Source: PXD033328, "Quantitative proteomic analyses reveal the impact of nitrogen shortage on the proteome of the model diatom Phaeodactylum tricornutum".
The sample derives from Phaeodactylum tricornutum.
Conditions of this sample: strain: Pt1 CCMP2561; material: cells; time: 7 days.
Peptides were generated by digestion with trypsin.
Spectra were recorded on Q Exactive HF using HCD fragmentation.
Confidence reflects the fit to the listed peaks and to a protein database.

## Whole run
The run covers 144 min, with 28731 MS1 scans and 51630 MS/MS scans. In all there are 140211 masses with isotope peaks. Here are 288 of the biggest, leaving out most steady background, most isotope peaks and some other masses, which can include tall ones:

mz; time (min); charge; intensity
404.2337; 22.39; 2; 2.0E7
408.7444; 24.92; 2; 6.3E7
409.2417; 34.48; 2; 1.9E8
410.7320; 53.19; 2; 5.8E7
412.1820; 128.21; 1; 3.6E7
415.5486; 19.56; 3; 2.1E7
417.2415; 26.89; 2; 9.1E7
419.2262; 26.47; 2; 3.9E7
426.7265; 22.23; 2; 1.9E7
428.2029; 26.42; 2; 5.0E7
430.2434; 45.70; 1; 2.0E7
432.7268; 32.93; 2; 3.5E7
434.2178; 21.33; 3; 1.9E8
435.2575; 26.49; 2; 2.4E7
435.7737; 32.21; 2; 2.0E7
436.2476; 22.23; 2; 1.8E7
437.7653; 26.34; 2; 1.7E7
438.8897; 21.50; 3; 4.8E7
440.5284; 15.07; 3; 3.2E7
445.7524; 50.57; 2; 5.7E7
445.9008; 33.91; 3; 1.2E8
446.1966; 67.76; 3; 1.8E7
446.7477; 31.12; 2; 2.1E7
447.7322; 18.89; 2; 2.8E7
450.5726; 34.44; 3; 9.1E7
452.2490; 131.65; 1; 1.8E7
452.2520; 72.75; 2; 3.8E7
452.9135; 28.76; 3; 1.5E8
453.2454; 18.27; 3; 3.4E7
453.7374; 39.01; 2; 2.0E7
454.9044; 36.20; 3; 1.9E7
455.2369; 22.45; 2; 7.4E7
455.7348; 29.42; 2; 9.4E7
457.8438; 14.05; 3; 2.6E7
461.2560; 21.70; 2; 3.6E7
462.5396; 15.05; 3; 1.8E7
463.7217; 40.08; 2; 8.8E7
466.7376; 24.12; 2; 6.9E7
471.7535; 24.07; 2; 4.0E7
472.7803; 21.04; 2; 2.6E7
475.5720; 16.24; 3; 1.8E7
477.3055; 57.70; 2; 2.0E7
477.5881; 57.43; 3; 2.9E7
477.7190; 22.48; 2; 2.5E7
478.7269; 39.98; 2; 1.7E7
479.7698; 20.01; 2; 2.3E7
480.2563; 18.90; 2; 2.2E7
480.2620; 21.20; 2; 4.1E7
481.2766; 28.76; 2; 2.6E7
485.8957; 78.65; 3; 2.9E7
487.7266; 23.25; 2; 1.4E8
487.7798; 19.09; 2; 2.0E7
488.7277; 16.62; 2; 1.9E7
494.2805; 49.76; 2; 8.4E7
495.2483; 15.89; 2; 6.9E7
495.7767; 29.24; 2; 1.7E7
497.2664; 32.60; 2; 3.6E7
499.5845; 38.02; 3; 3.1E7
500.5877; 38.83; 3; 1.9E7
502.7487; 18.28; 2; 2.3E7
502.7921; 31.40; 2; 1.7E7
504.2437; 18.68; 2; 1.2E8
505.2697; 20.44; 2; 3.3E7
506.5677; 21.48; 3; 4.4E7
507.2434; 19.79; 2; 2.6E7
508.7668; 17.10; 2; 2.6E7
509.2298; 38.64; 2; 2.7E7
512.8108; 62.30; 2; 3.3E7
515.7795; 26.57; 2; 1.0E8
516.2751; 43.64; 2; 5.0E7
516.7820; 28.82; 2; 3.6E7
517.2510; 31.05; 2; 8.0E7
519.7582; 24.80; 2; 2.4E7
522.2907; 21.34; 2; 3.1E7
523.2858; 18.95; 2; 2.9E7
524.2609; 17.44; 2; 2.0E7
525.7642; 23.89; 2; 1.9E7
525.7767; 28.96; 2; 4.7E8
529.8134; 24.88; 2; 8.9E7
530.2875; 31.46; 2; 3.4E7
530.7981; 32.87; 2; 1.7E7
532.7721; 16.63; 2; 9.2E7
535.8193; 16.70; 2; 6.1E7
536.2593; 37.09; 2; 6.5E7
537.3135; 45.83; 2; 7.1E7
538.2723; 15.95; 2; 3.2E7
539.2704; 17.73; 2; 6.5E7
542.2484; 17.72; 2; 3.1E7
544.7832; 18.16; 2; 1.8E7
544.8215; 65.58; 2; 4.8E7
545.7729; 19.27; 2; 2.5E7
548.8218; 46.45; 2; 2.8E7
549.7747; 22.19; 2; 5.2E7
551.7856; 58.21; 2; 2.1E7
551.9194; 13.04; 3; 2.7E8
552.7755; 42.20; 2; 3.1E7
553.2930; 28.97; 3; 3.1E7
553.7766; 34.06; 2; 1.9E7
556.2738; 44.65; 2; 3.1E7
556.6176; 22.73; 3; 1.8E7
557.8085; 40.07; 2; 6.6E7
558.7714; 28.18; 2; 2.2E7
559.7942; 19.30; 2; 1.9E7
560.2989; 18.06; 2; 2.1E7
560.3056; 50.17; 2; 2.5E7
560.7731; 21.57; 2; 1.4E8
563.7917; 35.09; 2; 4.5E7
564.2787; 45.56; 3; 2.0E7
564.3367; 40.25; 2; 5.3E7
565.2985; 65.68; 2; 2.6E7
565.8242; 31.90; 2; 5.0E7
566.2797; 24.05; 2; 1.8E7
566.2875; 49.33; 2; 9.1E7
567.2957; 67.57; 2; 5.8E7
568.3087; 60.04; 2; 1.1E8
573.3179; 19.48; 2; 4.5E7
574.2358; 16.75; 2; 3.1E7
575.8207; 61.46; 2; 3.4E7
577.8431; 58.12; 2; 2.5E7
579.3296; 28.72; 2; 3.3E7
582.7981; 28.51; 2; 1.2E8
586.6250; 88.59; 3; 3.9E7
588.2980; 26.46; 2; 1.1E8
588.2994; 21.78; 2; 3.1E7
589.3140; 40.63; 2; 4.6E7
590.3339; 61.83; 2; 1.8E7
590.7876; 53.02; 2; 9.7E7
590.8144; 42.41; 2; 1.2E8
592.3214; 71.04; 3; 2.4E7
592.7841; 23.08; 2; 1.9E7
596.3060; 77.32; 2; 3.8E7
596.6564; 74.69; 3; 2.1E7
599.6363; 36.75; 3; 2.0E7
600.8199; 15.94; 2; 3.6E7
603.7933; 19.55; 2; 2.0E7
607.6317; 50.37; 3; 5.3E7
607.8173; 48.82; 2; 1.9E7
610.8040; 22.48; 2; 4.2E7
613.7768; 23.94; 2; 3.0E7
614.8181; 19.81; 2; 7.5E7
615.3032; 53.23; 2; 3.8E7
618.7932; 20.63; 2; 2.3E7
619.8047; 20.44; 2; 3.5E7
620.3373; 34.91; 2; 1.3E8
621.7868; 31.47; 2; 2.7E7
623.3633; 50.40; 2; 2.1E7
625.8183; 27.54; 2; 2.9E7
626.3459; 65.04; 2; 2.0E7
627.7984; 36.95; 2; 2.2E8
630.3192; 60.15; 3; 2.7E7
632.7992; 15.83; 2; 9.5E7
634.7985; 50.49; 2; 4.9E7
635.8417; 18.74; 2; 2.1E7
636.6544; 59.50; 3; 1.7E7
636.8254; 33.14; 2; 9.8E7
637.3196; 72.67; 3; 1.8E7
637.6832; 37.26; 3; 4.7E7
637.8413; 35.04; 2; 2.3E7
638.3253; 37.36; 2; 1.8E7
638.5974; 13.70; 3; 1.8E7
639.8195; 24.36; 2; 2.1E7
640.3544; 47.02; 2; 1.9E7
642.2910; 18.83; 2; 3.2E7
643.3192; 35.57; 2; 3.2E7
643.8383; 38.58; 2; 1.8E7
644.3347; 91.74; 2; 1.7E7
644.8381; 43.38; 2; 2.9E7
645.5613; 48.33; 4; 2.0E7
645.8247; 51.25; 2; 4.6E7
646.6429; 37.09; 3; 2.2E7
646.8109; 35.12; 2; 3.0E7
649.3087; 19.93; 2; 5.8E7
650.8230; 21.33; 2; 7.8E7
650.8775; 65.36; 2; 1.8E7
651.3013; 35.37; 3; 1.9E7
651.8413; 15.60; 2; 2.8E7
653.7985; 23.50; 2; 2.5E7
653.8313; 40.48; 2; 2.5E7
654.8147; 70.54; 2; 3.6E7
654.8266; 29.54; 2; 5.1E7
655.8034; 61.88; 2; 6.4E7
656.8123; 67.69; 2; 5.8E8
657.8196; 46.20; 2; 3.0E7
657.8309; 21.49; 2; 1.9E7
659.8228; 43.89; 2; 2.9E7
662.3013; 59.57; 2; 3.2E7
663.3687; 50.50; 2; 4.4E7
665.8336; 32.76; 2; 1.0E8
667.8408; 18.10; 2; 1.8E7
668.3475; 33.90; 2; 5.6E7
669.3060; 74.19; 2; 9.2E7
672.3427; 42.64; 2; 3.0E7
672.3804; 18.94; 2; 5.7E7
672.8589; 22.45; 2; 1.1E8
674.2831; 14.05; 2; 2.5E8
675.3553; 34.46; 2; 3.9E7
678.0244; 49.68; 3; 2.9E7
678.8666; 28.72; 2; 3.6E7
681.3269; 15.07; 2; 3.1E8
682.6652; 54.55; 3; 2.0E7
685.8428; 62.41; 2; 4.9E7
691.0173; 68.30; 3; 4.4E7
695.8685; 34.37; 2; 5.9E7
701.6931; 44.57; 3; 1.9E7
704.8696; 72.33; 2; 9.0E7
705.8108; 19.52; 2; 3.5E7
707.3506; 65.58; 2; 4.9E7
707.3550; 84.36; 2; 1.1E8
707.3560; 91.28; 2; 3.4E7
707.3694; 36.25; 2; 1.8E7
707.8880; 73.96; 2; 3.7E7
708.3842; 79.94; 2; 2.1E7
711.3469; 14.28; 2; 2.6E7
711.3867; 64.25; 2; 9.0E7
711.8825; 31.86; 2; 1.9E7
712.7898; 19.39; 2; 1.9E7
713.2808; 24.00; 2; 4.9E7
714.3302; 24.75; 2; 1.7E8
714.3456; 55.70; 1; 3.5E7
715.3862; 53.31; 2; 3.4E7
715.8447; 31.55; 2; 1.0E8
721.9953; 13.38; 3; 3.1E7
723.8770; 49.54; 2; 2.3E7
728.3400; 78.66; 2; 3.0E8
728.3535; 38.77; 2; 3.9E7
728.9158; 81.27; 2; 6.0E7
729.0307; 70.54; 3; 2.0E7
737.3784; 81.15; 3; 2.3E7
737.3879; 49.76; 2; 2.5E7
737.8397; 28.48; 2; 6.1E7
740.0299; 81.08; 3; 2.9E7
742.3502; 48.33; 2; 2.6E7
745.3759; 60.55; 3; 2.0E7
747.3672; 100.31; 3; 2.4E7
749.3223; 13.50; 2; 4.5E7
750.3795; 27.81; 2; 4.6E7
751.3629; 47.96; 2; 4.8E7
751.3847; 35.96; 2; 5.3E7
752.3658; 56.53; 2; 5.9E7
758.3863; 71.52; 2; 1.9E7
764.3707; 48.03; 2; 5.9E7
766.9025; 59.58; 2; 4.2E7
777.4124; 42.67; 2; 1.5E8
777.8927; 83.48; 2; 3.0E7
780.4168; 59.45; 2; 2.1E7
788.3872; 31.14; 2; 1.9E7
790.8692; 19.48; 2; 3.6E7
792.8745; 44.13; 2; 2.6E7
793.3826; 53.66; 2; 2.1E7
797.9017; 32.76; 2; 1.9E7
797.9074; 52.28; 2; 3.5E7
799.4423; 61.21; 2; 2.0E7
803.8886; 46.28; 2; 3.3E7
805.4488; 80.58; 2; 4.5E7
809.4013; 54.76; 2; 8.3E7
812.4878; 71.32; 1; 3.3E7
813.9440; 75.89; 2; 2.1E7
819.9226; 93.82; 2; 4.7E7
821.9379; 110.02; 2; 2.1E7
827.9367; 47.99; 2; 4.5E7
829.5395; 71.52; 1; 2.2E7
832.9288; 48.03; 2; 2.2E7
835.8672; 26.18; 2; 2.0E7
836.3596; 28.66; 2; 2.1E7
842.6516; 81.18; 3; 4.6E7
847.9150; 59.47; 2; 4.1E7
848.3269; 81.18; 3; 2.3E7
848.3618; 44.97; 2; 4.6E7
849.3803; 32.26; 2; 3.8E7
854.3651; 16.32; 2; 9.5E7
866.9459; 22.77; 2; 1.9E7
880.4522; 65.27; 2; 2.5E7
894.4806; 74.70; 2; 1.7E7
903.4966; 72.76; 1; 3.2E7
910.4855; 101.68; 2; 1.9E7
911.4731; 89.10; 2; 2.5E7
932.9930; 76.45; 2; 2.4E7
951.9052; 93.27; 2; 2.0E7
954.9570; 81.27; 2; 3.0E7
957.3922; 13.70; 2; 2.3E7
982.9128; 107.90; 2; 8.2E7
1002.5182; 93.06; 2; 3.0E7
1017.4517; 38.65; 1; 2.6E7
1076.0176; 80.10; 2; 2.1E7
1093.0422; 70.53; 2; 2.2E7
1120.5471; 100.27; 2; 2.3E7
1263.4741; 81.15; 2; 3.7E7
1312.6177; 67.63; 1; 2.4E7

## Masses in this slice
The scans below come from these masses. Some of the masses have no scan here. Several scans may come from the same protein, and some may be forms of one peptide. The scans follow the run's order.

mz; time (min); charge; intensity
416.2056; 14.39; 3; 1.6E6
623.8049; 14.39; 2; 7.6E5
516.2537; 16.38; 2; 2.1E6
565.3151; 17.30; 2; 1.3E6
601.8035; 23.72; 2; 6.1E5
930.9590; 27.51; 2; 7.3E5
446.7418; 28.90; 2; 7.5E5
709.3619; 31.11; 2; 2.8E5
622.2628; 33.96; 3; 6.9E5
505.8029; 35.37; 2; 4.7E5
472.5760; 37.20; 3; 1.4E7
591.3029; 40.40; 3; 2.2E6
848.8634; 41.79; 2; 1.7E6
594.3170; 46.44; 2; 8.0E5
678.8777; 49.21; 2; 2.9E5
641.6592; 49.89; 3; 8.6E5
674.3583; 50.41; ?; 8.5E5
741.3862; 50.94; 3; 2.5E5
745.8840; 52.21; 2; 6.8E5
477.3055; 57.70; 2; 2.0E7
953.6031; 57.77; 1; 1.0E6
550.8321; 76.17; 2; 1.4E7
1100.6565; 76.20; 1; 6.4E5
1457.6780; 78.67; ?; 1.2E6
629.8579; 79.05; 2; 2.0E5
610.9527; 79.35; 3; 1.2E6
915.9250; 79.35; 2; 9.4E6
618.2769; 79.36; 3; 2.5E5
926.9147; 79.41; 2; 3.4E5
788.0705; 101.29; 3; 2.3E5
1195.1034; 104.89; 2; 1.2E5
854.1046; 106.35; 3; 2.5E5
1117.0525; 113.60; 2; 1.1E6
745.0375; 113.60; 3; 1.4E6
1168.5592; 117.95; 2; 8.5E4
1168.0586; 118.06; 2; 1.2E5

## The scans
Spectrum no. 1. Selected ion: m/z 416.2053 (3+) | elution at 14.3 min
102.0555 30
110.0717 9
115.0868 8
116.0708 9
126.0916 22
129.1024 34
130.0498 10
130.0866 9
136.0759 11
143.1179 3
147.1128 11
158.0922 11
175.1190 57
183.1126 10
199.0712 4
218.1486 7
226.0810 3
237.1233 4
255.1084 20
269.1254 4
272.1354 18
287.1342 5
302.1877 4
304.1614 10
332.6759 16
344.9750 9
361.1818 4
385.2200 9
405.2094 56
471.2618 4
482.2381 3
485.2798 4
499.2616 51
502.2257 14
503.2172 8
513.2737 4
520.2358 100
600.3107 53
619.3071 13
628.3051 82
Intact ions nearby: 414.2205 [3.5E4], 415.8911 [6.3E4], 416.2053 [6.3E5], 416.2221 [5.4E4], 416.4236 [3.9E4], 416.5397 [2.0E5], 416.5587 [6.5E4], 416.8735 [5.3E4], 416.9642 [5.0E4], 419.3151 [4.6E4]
Assignment: DRLNEVDTER (0.99)
Peak assignments: 102.06 [imm E], 158.09 [y1-17], 175.12 [y1], 255.11 [b2-17], 272.14 [b2], 287.13 [y2-17], 304.16 [y2], 385.22 [b3], 405.21 [y3], 482.24 [b4-17], 499.26 [b4], 502.23 [y4-18], 520.24 [y4], 600.31 [a5], 619.31 [y5], 628.31 [b5]

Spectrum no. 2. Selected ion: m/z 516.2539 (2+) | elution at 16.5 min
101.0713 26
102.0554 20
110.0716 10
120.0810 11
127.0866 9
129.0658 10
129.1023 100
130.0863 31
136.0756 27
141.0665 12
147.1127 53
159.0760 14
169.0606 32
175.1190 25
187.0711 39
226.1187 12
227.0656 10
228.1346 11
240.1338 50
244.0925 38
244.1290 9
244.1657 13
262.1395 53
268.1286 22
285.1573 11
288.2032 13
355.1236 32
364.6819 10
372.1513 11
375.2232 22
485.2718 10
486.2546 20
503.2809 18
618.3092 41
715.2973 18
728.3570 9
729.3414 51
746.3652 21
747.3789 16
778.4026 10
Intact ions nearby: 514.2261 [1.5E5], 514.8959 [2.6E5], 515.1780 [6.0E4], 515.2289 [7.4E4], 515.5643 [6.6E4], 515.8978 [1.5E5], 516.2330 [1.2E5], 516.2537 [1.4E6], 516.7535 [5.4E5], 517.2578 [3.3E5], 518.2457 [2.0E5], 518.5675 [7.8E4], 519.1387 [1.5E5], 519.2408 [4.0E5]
Assignment: EGVQDQLDK (0.99)
Peak assignments: 101.07 [imm Q], 102.06 [a1], 129.10 [y1-18], 130.09 [y1-17], 147.11 [y1], 159.08 [a2], 169.06 [b2-18], 187.07 [b2], 228.13 [int(VQ)], 244.09 [int(QD)], 244.13 [y2-18], 262.14 [y2], 268.13 [b3-18], 285.16 [int(GVQ)], 364.68 [y6-18(2+)], 372.15 [int(QDQ)], 375.22 [y3], 485.27 [y4-18], 486.25 [y4-17], 503.28 [y4], 618.31 [y5], 728.36 [y6-18], 729.34 [y6-17], 746.37 [y6]

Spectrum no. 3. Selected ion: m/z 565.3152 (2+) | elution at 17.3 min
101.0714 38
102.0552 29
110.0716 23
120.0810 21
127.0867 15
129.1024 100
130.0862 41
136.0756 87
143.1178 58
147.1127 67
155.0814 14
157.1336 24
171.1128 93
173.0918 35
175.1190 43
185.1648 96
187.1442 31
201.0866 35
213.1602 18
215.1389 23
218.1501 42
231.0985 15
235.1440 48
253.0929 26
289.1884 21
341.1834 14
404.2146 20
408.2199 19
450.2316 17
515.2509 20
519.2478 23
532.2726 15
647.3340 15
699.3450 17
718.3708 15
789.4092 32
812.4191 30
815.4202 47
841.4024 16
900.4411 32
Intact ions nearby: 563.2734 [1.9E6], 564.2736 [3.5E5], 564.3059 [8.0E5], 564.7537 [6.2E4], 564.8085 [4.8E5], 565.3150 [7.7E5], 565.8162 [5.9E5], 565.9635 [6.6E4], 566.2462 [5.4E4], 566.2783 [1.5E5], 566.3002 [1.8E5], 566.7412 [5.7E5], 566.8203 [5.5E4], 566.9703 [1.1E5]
Assignment: IVQGSLQDAAK (0.99)
Peak assignments: 101.07 [imm Q], 129.10 [y1-18], 130.09 [y1-17], 147.11 [y1], 185.16 [a2], 213.16 [b2], 218.15 [y2], 289.19 [y3], 404.21 [y4], 450.23 [y9-18(2+)], 515.25 [y5-17], 532.27 [y5], 789.41 [y8], 900.44 [y9-17]

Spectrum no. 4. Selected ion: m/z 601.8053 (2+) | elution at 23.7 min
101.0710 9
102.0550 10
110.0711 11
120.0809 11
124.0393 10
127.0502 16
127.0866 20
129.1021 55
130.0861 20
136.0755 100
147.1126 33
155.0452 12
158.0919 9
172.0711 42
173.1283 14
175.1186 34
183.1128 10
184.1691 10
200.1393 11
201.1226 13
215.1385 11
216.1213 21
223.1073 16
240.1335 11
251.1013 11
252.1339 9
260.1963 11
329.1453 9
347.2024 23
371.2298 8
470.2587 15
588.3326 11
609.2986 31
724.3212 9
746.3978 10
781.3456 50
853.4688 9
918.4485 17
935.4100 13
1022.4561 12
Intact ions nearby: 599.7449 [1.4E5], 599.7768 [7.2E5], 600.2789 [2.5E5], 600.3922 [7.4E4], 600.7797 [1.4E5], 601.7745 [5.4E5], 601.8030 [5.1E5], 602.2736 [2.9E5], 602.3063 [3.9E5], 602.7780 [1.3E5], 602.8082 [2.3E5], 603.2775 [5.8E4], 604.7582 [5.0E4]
Assignment: GNLGDSAAEQLK (0.99)
Peak assignments: 101.07 [imm Q], 102.06 [imm E], 129.10 [y1-18], 130.09 [y1-17], 147.11 [y1], 155.05 [b2-17], 172.07 [b2], 260.20 [y2], 329.15 [int(AEQ)], 371.23 [y3-17], 588.33 [y5], 746.40 [y7], 918.45 [y9]

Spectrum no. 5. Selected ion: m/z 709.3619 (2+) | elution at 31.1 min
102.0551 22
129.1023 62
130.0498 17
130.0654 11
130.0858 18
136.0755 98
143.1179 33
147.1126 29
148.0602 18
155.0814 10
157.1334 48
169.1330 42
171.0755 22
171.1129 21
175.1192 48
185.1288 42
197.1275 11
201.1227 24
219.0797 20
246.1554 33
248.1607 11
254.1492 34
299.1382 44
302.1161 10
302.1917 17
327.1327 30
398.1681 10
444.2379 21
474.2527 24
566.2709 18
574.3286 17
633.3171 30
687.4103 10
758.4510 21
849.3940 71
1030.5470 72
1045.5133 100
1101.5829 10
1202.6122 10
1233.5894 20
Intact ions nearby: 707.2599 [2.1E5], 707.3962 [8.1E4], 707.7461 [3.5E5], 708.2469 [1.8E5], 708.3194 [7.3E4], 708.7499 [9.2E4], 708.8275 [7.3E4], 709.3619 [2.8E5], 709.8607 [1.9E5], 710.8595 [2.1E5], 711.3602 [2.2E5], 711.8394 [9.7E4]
Assignment: LASTPVTDEELSR (0.90)
Peak assignments: 102.06 [imm E], 157.13 [a2], 175.12 [y1], 185.13 [b2], 254.15 [b3-18], 633.32 [y5], 849.39 [y7], 1045.51 [y9], 1233.59 [y11]

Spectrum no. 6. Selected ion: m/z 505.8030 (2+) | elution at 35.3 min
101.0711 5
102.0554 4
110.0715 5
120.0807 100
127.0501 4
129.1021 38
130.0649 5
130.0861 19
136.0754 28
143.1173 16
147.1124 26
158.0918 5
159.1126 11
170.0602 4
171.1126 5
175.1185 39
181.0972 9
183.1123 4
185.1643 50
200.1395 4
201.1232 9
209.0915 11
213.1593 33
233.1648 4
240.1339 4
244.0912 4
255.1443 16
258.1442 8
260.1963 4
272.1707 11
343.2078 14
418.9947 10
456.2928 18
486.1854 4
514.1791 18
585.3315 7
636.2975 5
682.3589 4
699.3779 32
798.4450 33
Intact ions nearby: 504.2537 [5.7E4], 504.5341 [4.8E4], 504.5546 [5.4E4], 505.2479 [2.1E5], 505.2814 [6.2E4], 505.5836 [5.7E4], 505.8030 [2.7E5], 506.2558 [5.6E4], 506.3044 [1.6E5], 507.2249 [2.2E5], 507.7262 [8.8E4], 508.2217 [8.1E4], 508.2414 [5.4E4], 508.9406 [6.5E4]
Assignment: VLVNEIAPR (0.99)
Peak assignments: 102.06 [imm E], 158.09 [y1-17], 175.12 [y1], 185.16 [a2], 213.16 [b2], 244.09 [int(NE)], 255.14 [y2-17], 272.17 [y2], 343.21 [y3], 456.29 [y4], 585.33 [y5], 699.38 [y6], 798.45 [y7]

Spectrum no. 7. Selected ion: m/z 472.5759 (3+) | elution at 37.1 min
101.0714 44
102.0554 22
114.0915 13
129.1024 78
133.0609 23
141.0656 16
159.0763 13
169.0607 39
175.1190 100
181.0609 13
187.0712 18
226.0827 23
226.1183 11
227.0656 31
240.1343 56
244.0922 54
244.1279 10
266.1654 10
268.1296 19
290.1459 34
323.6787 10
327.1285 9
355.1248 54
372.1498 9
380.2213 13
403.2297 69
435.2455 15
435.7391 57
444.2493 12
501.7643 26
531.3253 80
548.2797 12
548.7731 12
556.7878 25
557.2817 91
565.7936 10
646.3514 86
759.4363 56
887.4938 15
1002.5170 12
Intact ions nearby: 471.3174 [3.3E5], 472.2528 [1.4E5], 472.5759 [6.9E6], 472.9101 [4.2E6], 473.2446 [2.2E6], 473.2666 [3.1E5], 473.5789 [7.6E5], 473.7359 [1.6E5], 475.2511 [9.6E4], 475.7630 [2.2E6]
Against scan 2, this peptide measures about 384.21 Da heavier. Recurring here: scan 2's b2. Shifted by that mass: scan 2's y1 to 531.33 (y4 here), y2 to 646.35 (y5 here), y3 to 759.44 (y6 here), y4 to 887.49 (y7 here), y5 to 1002.52 (y8 here).
Assignment: EGVQDQLDKLDR (0.99)
Peak assignments: 101.07 [imm Q], 102.06 [a1], 159.08 [a2], 169.06 [b2-18], 175.12 [y1], 187.07 [b2], 244.09 [int(QD)], 244.13 [int(DK)], 266.17 [y4(2+)], 268.13 [b3-18], 290.15 [y2], 323.68 [y5(2+)], 372.15 [int(QDQ)], 380.22 [y6(2+)], 403.23 [y3], 435.25 [y7-18(2+)], 435.74 [y7-17(2+)], 444.25 [y7(2+)], 501.76 [y8(2+)], 531.33 [y4], 556.79 [y9-18(2+)], 557.28 [y9-17(2+)], 565.79 [y9(2+)], 646.35 [y5], 759.44 [y6], 887.49 [y7], 1002.52 [y8]

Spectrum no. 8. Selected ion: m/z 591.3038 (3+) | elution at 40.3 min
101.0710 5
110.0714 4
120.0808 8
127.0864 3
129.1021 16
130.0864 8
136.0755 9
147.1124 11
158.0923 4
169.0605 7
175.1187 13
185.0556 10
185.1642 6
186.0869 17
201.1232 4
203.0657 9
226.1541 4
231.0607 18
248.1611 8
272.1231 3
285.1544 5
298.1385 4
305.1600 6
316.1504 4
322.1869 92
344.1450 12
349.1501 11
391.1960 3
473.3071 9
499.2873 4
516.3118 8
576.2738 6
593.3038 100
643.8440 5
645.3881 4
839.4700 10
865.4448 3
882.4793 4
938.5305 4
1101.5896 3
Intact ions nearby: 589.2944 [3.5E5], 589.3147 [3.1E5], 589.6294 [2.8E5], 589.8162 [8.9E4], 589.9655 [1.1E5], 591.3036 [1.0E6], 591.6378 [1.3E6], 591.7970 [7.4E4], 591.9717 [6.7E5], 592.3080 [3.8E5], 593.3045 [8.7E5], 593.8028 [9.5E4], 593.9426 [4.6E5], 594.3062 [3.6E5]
Assignment: unassigned

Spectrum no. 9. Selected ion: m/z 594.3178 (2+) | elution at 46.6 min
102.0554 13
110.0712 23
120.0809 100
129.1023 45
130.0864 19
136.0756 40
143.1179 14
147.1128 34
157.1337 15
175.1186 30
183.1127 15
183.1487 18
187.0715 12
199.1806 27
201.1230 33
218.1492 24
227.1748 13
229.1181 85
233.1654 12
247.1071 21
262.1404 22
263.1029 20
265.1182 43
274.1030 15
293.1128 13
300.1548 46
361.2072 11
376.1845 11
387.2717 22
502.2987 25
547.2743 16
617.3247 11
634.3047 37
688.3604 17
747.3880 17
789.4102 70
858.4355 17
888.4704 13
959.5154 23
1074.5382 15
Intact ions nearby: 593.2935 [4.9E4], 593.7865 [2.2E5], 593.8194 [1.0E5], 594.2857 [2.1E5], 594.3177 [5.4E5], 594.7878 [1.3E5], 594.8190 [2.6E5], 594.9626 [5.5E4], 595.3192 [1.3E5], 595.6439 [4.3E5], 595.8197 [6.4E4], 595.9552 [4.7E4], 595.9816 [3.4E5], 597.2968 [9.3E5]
Assignment: IDAVTADDLVR (0.99)
Peak assignments: 175.12 [y1], 201.12 [a2], 229.12 [b2], 300.15 [b3], 387.27 [y3], 502.30 [y4], 617.32 [y5], 688.36 [y6], 789.41 [y7], 888.47 [y8], 959.52 [y9], 1074.54 [y10]
Probably co-isolated: EYFLSGEVDK/2 at m/z 593.78, with 147.11 [y1], 262.14 [y2], 293.11 [b2], 361.21 [y3], 547.27 [y5], 634.30 [y6], 747.39 [y7]

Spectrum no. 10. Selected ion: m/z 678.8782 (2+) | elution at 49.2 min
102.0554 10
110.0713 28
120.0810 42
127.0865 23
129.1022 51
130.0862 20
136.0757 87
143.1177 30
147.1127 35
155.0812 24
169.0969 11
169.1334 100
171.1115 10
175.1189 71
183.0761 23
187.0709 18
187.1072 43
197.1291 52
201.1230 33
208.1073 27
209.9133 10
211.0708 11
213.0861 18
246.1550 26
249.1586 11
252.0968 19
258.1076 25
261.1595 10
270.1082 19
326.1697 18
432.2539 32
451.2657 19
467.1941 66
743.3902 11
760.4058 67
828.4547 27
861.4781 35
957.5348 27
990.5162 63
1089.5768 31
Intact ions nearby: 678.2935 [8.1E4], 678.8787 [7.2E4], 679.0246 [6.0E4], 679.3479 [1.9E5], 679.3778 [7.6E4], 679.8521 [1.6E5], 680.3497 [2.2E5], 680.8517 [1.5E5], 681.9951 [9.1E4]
Assignment: GIPVETSQIGSIR (0.99)
Peak assignments: 102.06 [imm E], 143.12 [a2], 171.11 [b2], 175.12 [y1], 326.17 [int(PVE)], 432.25 [y4], 743.39 [y7-17], 861.48 [y8], 990.52 [y9], 1089.58 [y10]

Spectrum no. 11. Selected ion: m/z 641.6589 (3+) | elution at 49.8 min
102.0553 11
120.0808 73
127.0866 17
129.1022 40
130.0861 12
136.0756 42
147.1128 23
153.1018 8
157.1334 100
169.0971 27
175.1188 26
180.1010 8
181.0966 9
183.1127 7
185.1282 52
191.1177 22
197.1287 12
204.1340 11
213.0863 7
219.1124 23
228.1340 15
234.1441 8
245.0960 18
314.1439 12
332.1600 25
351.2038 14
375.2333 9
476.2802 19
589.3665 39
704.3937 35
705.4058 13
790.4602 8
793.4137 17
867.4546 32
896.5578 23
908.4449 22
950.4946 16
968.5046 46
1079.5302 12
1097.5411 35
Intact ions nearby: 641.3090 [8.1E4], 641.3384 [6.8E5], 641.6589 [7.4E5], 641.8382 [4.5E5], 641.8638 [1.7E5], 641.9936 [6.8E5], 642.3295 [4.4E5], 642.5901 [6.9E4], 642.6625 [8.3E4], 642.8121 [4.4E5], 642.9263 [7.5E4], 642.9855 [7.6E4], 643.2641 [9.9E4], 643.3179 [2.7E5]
Assignment: FAINGENGGIC[+57.0215]TVSDLKK (0.60)
Peak assignments: 102.06 [imm E], 120.08 [imm F], 129.10 [y1-18], 130.09 [y1-17], 147.11 [y1], 191.12 [a2], 219.11 [b2], 790.46 [y7], 950.49 [y8]

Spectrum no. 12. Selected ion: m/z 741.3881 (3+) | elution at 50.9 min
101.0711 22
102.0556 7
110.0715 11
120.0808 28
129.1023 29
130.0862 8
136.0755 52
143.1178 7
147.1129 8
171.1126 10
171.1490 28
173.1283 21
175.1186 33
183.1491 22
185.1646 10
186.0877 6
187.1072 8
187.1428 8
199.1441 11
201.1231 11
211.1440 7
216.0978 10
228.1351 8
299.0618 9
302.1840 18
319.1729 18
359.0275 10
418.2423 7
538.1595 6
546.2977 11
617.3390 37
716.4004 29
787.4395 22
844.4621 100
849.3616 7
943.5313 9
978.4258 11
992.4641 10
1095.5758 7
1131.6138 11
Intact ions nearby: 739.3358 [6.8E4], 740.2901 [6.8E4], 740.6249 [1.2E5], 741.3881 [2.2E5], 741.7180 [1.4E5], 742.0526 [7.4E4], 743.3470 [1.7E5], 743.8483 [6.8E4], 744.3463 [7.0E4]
Assignment: VVSQETYGQVSTVGAVAQVGSR (0.99)
Peak assignments: 101.07 [imm Q], 102.06 [imm E], 136.08 [imm Y], 143.12 [int(AV-28)], 171.11 [int(AV)], 171.15 [a2], 173.13 [int(TV-28)], 175.12 [y1], 186.09 [int(GQ)], 187.11 [int(VS)], 199.14 [b2], 201.12 [int(TV)], 216.10 [int(SQ)], 228.14 [int(QV)], 319.17 [y3], 418.24 [y4], 546.30 [y5], 617.34 [y6], 716.40 [y7], 787.44 [y8], 844.46 [y9], 943.53 [y10], 992.46 [b9], 1131.61 [y12]

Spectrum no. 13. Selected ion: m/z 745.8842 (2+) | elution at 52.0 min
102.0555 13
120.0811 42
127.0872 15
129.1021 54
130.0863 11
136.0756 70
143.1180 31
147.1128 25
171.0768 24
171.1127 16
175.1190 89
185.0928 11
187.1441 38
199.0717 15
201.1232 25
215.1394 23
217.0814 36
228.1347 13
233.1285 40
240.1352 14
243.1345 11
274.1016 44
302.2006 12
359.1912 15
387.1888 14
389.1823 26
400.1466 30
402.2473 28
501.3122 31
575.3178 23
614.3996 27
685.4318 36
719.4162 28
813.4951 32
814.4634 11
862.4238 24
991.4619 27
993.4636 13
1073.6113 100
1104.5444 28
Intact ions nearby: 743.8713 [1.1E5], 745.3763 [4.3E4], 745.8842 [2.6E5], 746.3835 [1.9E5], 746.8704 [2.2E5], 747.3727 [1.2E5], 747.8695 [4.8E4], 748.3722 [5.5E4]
Assignment: QSSDPYQAIVLNR (0.99)
Peak assignments: 136.08 [imm Y], 175.12 [y1], 199.07 [b2-17], 389.18 [int(PYQ)], 400.15 [b4-18], 402.25 [y3], 501.31 [y4], 614.40 [y5], 685.43 [y6], 813.50 [y7], 1073.61 [y9]

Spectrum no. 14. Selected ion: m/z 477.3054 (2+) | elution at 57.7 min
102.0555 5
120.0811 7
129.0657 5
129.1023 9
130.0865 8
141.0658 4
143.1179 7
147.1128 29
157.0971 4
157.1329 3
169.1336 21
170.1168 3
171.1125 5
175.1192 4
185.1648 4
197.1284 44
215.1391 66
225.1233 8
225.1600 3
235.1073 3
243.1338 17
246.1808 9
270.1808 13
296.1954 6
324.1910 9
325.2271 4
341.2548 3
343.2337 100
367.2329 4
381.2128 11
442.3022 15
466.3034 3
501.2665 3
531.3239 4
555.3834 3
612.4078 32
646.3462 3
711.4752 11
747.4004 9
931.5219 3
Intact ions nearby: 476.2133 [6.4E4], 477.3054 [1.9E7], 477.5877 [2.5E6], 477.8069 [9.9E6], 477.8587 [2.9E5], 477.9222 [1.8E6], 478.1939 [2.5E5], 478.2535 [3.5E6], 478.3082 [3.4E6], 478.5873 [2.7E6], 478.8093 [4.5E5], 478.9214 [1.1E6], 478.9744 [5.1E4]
Assignment: ELVGLVPVK (0.99)
Peak assignments: 102.06 [a1], 129.10 [y1-18], 130.09 [y1-17], 143.12 [int(GL-28)], 147.11 [y1], 157.10 [int(VG)], 169.13 [int(VP-28)], 171.11 [int(GL)], 197.13 [int(VP)], 215.14 [a2], 225.12 [b2-18], 243.13 [b2], 246.18 [y2], 270.18 [int(LVG)], 296.20 [int(VPV)], 324.19 [b3-18], 343.23 [y3], 367.23 [int(GLVP)], 381.21 [b4-18], 442.30 [y4], 555.38 [y5], 612.41 [y6], 711.48 [y7]

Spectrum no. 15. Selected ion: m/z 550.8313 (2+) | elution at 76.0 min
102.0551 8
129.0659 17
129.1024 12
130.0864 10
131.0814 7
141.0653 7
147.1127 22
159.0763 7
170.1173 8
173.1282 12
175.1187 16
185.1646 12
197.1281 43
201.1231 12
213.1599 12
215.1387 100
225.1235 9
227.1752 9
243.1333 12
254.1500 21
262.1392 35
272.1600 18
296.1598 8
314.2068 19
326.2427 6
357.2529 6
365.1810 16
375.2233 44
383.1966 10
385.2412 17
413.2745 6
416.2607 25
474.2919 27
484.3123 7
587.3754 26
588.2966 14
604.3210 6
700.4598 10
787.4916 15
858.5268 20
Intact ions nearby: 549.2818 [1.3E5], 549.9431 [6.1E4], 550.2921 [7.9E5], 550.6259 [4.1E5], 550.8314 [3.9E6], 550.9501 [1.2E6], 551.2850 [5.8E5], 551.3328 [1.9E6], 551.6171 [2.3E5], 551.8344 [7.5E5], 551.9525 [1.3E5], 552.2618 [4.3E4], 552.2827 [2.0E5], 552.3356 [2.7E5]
Assignment: EIASLLVLDK (0.99)
Peak assignments: 102.06 [a1], 129.10 [y1-18], 130.09 [y1-17], 131.08 [int(AS-28)], 141.07 [int(AS-18)], 147.11 [y1], 159.08 [int(AS)], 173.13 [int(SL-28)], 185.16 [int(LV-28)], 201.12 [int(SL)], 213.16 [int(LV)], 215.14 [a2], 225.12 [b2-18], 227.18 [int(LL)], 243.13 [b2], 254.15 [int(IAS-18)], 262.14 [y2], 272.16 [int(IAS)], 296.16 [b3-18], 314.21 [int(SLL)], 326.24 [int(LLV)], 375.22 [y3], 385.24 [y7-18(2+)], 413.27 [int(SLLV)], 474.29 [y4], 587.38 [y5], 700.46 [y6], 787.49 [y7], 858.53 [y8]

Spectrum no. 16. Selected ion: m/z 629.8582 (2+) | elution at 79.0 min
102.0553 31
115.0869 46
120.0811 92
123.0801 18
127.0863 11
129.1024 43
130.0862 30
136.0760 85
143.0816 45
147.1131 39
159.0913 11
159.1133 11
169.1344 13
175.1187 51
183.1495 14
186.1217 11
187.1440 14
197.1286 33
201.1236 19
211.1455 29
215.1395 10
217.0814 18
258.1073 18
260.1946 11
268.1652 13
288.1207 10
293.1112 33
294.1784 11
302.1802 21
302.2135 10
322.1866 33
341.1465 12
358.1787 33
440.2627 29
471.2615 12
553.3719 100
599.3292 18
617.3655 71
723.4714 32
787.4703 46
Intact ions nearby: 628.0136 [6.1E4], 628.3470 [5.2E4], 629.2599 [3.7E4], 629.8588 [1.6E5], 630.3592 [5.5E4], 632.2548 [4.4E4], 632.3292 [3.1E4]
Assignment: AADTLGLPLM[+15.9949]LK (0.99)
Peak assignments: 115.09 [a2], 129.10 [y1-18], 130.09 [y1-17], 143.08 [b2], 147.11 [y1], 258.11 [b3], 260.19 [y2], 268.17 [int(GLP)], 341.15 [b4-18], 358.18 [int(PLM[+15.9949])], 471.26 [int(LPLM[+15.9949])], 553.37 [y5-64], 617.37 [y5], 723.47 [y7-64], 787.47 [y7]

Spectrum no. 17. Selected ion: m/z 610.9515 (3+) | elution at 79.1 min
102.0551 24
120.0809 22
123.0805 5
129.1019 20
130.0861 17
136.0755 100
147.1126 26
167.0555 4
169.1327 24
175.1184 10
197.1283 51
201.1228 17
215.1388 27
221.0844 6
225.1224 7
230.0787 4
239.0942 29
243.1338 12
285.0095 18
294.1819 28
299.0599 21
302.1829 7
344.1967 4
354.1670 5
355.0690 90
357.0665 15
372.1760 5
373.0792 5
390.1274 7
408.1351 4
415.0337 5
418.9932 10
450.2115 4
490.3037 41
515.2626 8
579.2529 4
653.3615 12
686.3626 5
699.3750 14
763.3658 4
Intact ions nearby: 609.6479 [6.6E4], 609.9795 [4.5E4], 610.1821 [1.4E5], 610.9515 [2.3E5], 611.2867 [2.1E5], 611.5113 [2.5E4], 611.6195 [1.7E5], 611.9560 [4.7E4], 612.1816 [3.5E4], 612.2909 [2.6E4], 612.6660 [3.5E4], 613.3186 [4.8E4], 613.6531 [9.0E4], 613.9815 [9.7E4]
Assignment: ELEYDIDDNAYPVFK (0.99)
Peak assignments: 102.06 [a1], 120.08 [imm F], 129.10 [y1-18], 130.09 [y1-17], 136.08 [imm Y], 147.11 [y1], 197.13 [y3(2+)], 215.14 [a2], 225.12 [b2-18], 230.08 [int(DN)], 243.13 [b2], 294.18 [y2], 344.20 [int(PVF)], 354.17 [b3-18], 372.18 [b3], 490.30 [y4], 653.36 [y5]

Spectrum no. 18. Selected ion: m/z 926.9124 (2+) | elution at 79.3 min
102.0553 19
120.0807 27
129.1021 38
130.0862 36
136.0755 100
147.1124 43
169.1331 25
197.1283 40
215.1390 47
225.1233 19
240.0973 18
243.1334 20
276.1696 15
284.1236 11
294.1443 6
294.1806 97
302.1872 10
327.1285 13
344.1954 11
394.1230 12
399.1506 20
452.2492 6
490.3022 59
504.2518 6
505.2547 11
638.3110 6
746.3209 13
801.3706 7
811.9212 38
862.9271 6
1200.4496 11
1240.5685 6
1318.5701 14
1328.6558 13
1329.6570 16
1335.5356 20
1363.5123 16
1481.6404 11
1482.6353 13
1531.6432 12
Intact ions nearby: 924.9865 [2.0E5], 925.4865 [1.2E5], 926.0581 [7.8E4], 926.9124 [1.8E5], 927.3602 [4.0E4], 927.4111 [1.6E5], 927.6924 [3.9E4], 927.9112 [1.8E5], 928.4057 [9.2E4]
Compared with scan 17, the neutral mass is about 21.98 Da heavier. The peaks in common include scan 17's b2, y1, y2 and y4.
Assignment: ELEYDIDDNAYPVFK with a sodium ion in place of a proton (+21.982 Da); the site is not settled (0.90)
Peak assignments: 102.06 [a1], 120.08 [imm F], 129.10 [y1-18], 130.09 [y1-17], 136.08 [imm Y], 147.11 [y1], 169.13 [int(PV-28)], 197.13 [int(PV)], 215.14 [a2], 225.12 [b2-18], 243.13 [b2], 276.17 [y2-18], 294.18 [y2], 344.20 [int(PVF)], 490.30 [y4], 1200.45 [b10], 1318.57 [y11], 1363.51 [b11], 1481.64 [y12], 1482.64 [y12 iso1]

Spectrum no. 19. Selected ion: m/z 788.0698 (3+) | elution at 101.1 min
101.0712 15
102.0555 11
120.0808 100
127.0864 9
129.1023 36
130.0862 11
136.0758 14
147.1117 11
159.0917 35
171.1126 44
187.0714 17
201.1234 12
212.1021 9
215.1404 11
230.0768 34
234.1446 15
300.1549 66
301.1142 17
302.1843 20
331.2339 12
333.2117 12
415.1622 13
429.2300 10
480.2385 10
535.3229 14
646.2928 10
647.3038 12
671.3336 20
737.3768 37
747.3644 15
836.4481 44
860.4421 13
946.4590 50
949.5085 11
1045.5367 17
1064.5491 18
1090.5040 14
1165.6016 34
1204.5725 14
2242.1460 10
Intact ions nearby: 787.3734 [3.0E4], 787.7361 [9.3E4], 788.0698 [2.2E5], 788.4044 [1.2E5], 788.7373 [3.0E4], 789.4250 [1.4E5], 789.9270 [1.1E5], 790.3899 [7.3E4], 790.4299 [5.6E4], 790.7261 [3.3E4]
Assignment: KIQADDFQVLLDDINNADVSK selected as M+1 (0.90)
Peak assignments: 101.07 [imm Q], 120.08 [imm F], 129.10 [y1-18], 130.09 [y1-17], 147.11 [y1], 234.14 [y2], 301.11 [int(NAD)], 333.21 [y3], 671.33 [b6], 747.36 [y7], 860.44 [y8], 946.46 [b8], 1045.54 [b9], 1064.55 [b19(2+)], 1090.50 [y10]

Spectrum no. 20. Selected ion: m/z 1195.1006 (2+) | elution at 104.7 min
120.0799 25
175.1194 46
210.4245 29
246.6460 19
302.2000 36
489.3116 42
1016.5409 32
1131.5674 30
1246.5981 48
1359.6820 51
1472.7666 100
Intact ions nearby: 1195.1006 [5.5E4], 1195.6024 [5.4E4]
Assignment: IQADDFQVLLDDINNADVSKR (0.90)
Peak assignments: 120.08 [imm F], 175.12 [y1], 489.31 [y4], 1016.54 [y9], 1131.57 [y10], 1246.60 [y11], 1359.68 [y12], 1472.77 [y13]

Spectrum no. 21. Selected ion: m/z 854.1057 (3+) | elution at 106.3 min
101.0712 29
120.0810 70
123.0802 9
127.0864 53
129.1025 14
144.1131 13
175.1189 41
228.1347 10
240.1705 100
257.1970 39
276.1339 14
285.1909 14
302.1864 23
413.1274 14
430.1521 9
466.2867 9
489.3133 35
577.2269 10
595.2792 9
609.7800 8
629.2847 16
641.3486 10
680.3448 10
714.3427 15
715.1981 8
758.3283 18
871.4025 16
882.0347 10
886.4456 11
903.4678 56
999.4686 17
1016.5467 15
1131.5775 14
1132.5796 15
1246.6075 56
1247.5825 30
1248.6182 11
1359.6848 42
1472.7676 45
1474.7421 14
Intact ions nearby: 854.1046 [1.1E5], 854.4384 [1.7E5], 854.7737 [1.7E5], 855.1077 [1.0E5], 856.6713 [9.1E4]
Against scan 20, the neutral mass is about 171.11 Da heavier. The peaks in common include scan 20's y1, y4, y9, y10, y11, y12 and y13.
Assignment: K[+43.0058]IQADDFQVLLDDINNADVSKR (0.80); or [+43.0058]-KIQADDFQVLLDDINNADVSKR (0.10)
Positional isomers that this scan does not fully resolve.
Peak assignments, assuming the first: 101.07 [imm Q], 120.08 [imm F], 144.11 [a1], 175.12 [y1], 228.13 [int(QV)], 257.20 [a2], 276.13 [int(FQ)], 285.19 [b2], 489.31 [y4], 680.34 [y12(2+)], 714.34 [b6], 886.45 [b15(2+)], 903.47 [y8], 1016.55 [y9], 1131.58 [y10], 1132.58 [y10 iso1], 1246.61 [y11], 1359.68 [y12], 1472.77 [y13]

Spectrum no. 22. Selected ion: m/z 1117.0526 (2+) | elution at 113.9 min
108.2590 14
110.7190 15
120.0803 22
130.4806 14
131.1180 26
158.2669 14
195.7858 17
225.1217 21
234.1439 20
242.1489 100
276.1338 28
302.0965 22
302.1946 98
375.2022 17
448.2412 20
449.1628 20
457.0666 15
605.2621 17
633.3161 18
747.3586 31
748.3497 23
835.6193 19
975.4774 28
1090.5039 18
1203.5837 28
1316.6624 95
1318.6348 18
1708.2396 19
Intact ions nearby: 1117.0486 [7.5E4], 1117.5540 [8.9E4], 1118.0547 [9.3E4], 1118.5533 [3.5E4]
Compared with scan 20, this peptide measures about 156.10 Da lighter. Shifted by that mass: that scan's y10 to 975.48 (y9 here), y11 to 1090.50 (y10 here), y12 to 1203.58 (y11 here), y13 to 1316.66 (y12 here).
Assignment: IQADDFQVLLDDINNADVSK (0.90)
Peak assignments: 120.08 [imm F], 225.12 [b2-17], 234.14 [y2], 242.15 [b2], 276.13 [int(FQ)], 302.10 [int(ADD)], 375.20 [int(FQV)], 448.24 [y4], 449.16 [int(ADDF)], 633.32 [y6], 747.36 [y7], 975.48 [y9], 1090.50 [y10], 1203.58 [y11], 1316.66 [y12]

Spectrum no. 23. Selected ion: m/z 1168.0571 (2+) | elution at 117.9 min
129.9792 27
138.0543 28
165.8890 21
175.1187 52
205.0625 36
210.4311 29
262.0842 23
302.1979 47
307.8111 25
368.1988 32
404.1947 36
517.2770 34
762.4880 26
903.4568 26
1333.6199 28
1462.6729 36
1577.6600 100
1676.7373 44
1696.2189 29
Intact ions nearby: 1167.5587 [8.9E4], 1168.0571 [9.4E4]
Assignment: AM[+15.9949]GGVLLVDEAYYLYNAANDR selected as M+1 (0.70)
Peak assignments: 175.12 [y1], 205.06 [int(M[+15.9949]G)], 262.08 [int(M[+15.9949]GG)], 404.19 [y3], 1333.62 [y11], 1462.67 [y12], 1577.66 [y13], 1676.74 [y14]

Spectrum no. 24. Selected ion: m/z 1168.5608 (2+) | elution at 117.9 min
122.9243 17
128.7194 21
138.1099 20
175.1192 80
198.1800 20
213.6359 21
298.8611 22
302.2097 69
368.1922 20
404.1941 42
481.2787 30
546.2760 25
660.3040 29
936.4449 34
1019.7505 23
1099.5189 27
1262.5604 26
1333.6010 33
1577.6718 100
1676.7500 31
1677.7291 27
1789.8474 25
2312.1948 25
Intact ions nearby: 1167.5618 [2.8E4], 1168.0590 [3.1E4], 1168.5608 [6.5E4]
Assignment: AM[+15.9949]GGVLLVDEAYYLYNAANDR selected as M+2 (0.99)
Peak assignments: 175.12 [y1], 368.19 [b5-64], 404.19 [y3], 481.28 [b6-64], 660.30 [y6], 936.44 [y8], 1099.52 [y9], 1262.56 [y10], 1333.60 [y11], 1577.67 [y13], 1676.75 [y14], 1789.85 [y15]

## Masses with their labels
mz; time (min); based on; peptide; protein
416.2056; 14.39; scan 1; DRLNEVDTER; AAA+ ATPase domain-containing protein (B7FPB9)
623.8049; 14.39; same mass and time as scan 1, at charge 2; DRLNEVDTER; AAA+ ATPase domain-containing protein (B7FPB9)
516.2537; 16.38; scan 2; EGVQDQLDK; AAA+ ATPase domain-containing protein (B7FPB9)
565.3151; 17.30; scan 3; IVQGSLQDAAK; phosphoribosylaminoimidazole carboxylase (B7FS21)
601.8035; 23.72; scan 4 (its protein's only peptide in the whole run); GNLGDSAAEQLK; Uncharacterized protein (A0A8J9TNU3) (rests on one peptide)
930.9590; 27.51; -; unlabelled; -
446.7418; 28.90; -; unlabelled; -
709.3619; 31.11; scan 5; LASTPVTDEELSR; Mitochondrial processing peptidase (A0A8J9X1Y6)
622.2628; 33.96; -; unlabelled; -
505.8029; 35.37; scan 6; VLVNEIAPR; phosphoribosylaminoimidazole carboxylase (B7FS21)
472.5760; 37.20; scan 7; EGVQDQLDKLDR; AAA+ ATPase domain-containing protein (B7FPB9)
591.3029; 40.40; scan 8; unlabelled; -
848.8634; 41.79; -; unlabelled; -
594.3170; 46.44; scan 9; IDAVTADDLVR; Mitochondrial processing peptidase (A0A8J9X1Y6)
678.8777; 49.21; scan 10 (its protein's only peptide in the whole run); GIPVETSQIGSIR; 5-oxoprolinase (A0A8J9SC64) (rests on one peptide)
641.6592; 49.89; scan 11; FAINGENGGIC[+57.0215]TVSDLKK (uncertain); AAA+ ATPase domain-containing protein (B7FPB9), if the peptide is right
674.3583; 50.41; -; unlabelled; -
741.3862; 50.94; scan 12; VVSQETYGQVSTVGAVAQVGSR; Mitochondrial processing peptidase (A0A8J9X1Y6)
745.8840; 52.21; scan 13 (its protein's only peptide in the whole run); QSSDPYQAIVLNR; Uncharacterized protein (B7G0L8) (rests on one peptide)
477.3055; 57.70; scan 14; ELVGLVPVK; AAA+ ATPase domain-containing protein (B7FPB9)
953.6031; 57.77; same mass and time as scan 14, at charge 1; ELVGLVPVK; AAA+ ATPase domain-containing protein (B7FPB9)
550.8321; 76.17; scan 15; EIASLLVLDK; AAA+ ATPase domain-containing protein (B7FPB9)
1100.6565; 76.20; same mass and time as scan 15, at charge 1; EIASLLVLDK; AAA+ ATPase domain-containing protein (B7FPB9)
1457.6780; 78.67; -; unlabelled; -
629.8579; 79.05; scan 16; AADTLGLPLM[+15.9949]LK; phosphoribosylaminoimidazole carboxylase (B7FS21)
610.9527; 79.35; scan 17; ELEYDIDDNAYPVFK; AAA+ ATPase domain-containing protein (B7FPB9)
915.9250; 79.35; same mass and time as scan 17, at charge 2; ELEYDIDDNAYPVFK; AAA+ ATPase domain-containing protein (B7FPB9)
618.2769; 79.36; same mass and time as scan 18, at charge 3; ELEYDIDDNAYPVFK plus a sodium ion in place of a proton (+21.982 Da), site not determined; AAA+ ATPase domain-containing protein (B7FPB9)
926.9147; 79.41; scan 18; ELEYDIDDNAYPVFK with a sodium ion in place of a proton (+21.982 Da); the site is not settled; AAA+ ATPase domain-containing protein (B7FPB9)
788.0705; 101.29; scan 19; KIQADDFQVLLDDINNADVSK selected as M+1; AAA+ ATPase domain-containing protein (B7FPB9)
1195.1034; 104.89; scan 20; IQADDFQVLLDDINNADVSKR; AAA+ ATPase domain-containing protein (B7FPB9)
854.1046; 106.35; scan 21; K[+43.0058]IQADDFQVLLDDINNADVSKR (site uncertain); AAA+ ATPase domain-containing protein (B7FPB9)
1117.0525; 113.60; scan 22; IQADDFQVLLDDINNADVSK; AAA+ ATPase domain-containing protein (B7FPB9)
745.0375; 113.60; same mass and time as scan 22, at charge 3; IQADDFQVLLDDINNADVSK; AAA+ ATPase domain-containing protein (B7FPB9)
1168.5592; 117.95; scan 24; AM[+15.9949]GGVLLVDEAYYLYNAANDR selected as M+2; AAA+ ATPase domain-containing protein (B7FPB9)
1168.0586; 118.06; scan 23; AM[+15.9949]GGVLLVDEAYYLYNAANDR selected as M+1 (uncertain); AAA+ ATPase domain-containing protein (B7FPB9), if the peptide is right

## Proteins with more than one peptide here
- Scans 1, 2, 7, 14, 15, 17, 18, 19, 20, 21, 22 and 24: 11 peptides of AAA+ ATPase domain-containing protein (PHATRDRAFT_42728, B7FPB9). These scans cover residues 158-167, 214-234, 239-248, 323-343, 413-427 and 481-502 of its 505 residues. Scans 11 and 23 may belong here too.
- Scans 3, 6 and 16: 3 peptides of phosphoribosylaminoimidazole carboxylase (PHATRDRAFT_56626, B7FS21). These scans cover residues 69-79, 158-169 and 299-307 of its 608 residues.
- Scans 5, 9 and 12: 3 peptides of Mitochondrial processing peptidase (PTTT1_LOCUS19723, A0A8J9X1Y6). These scans cover residues 7-28, 343-355 and 398-408 of its 441 residues.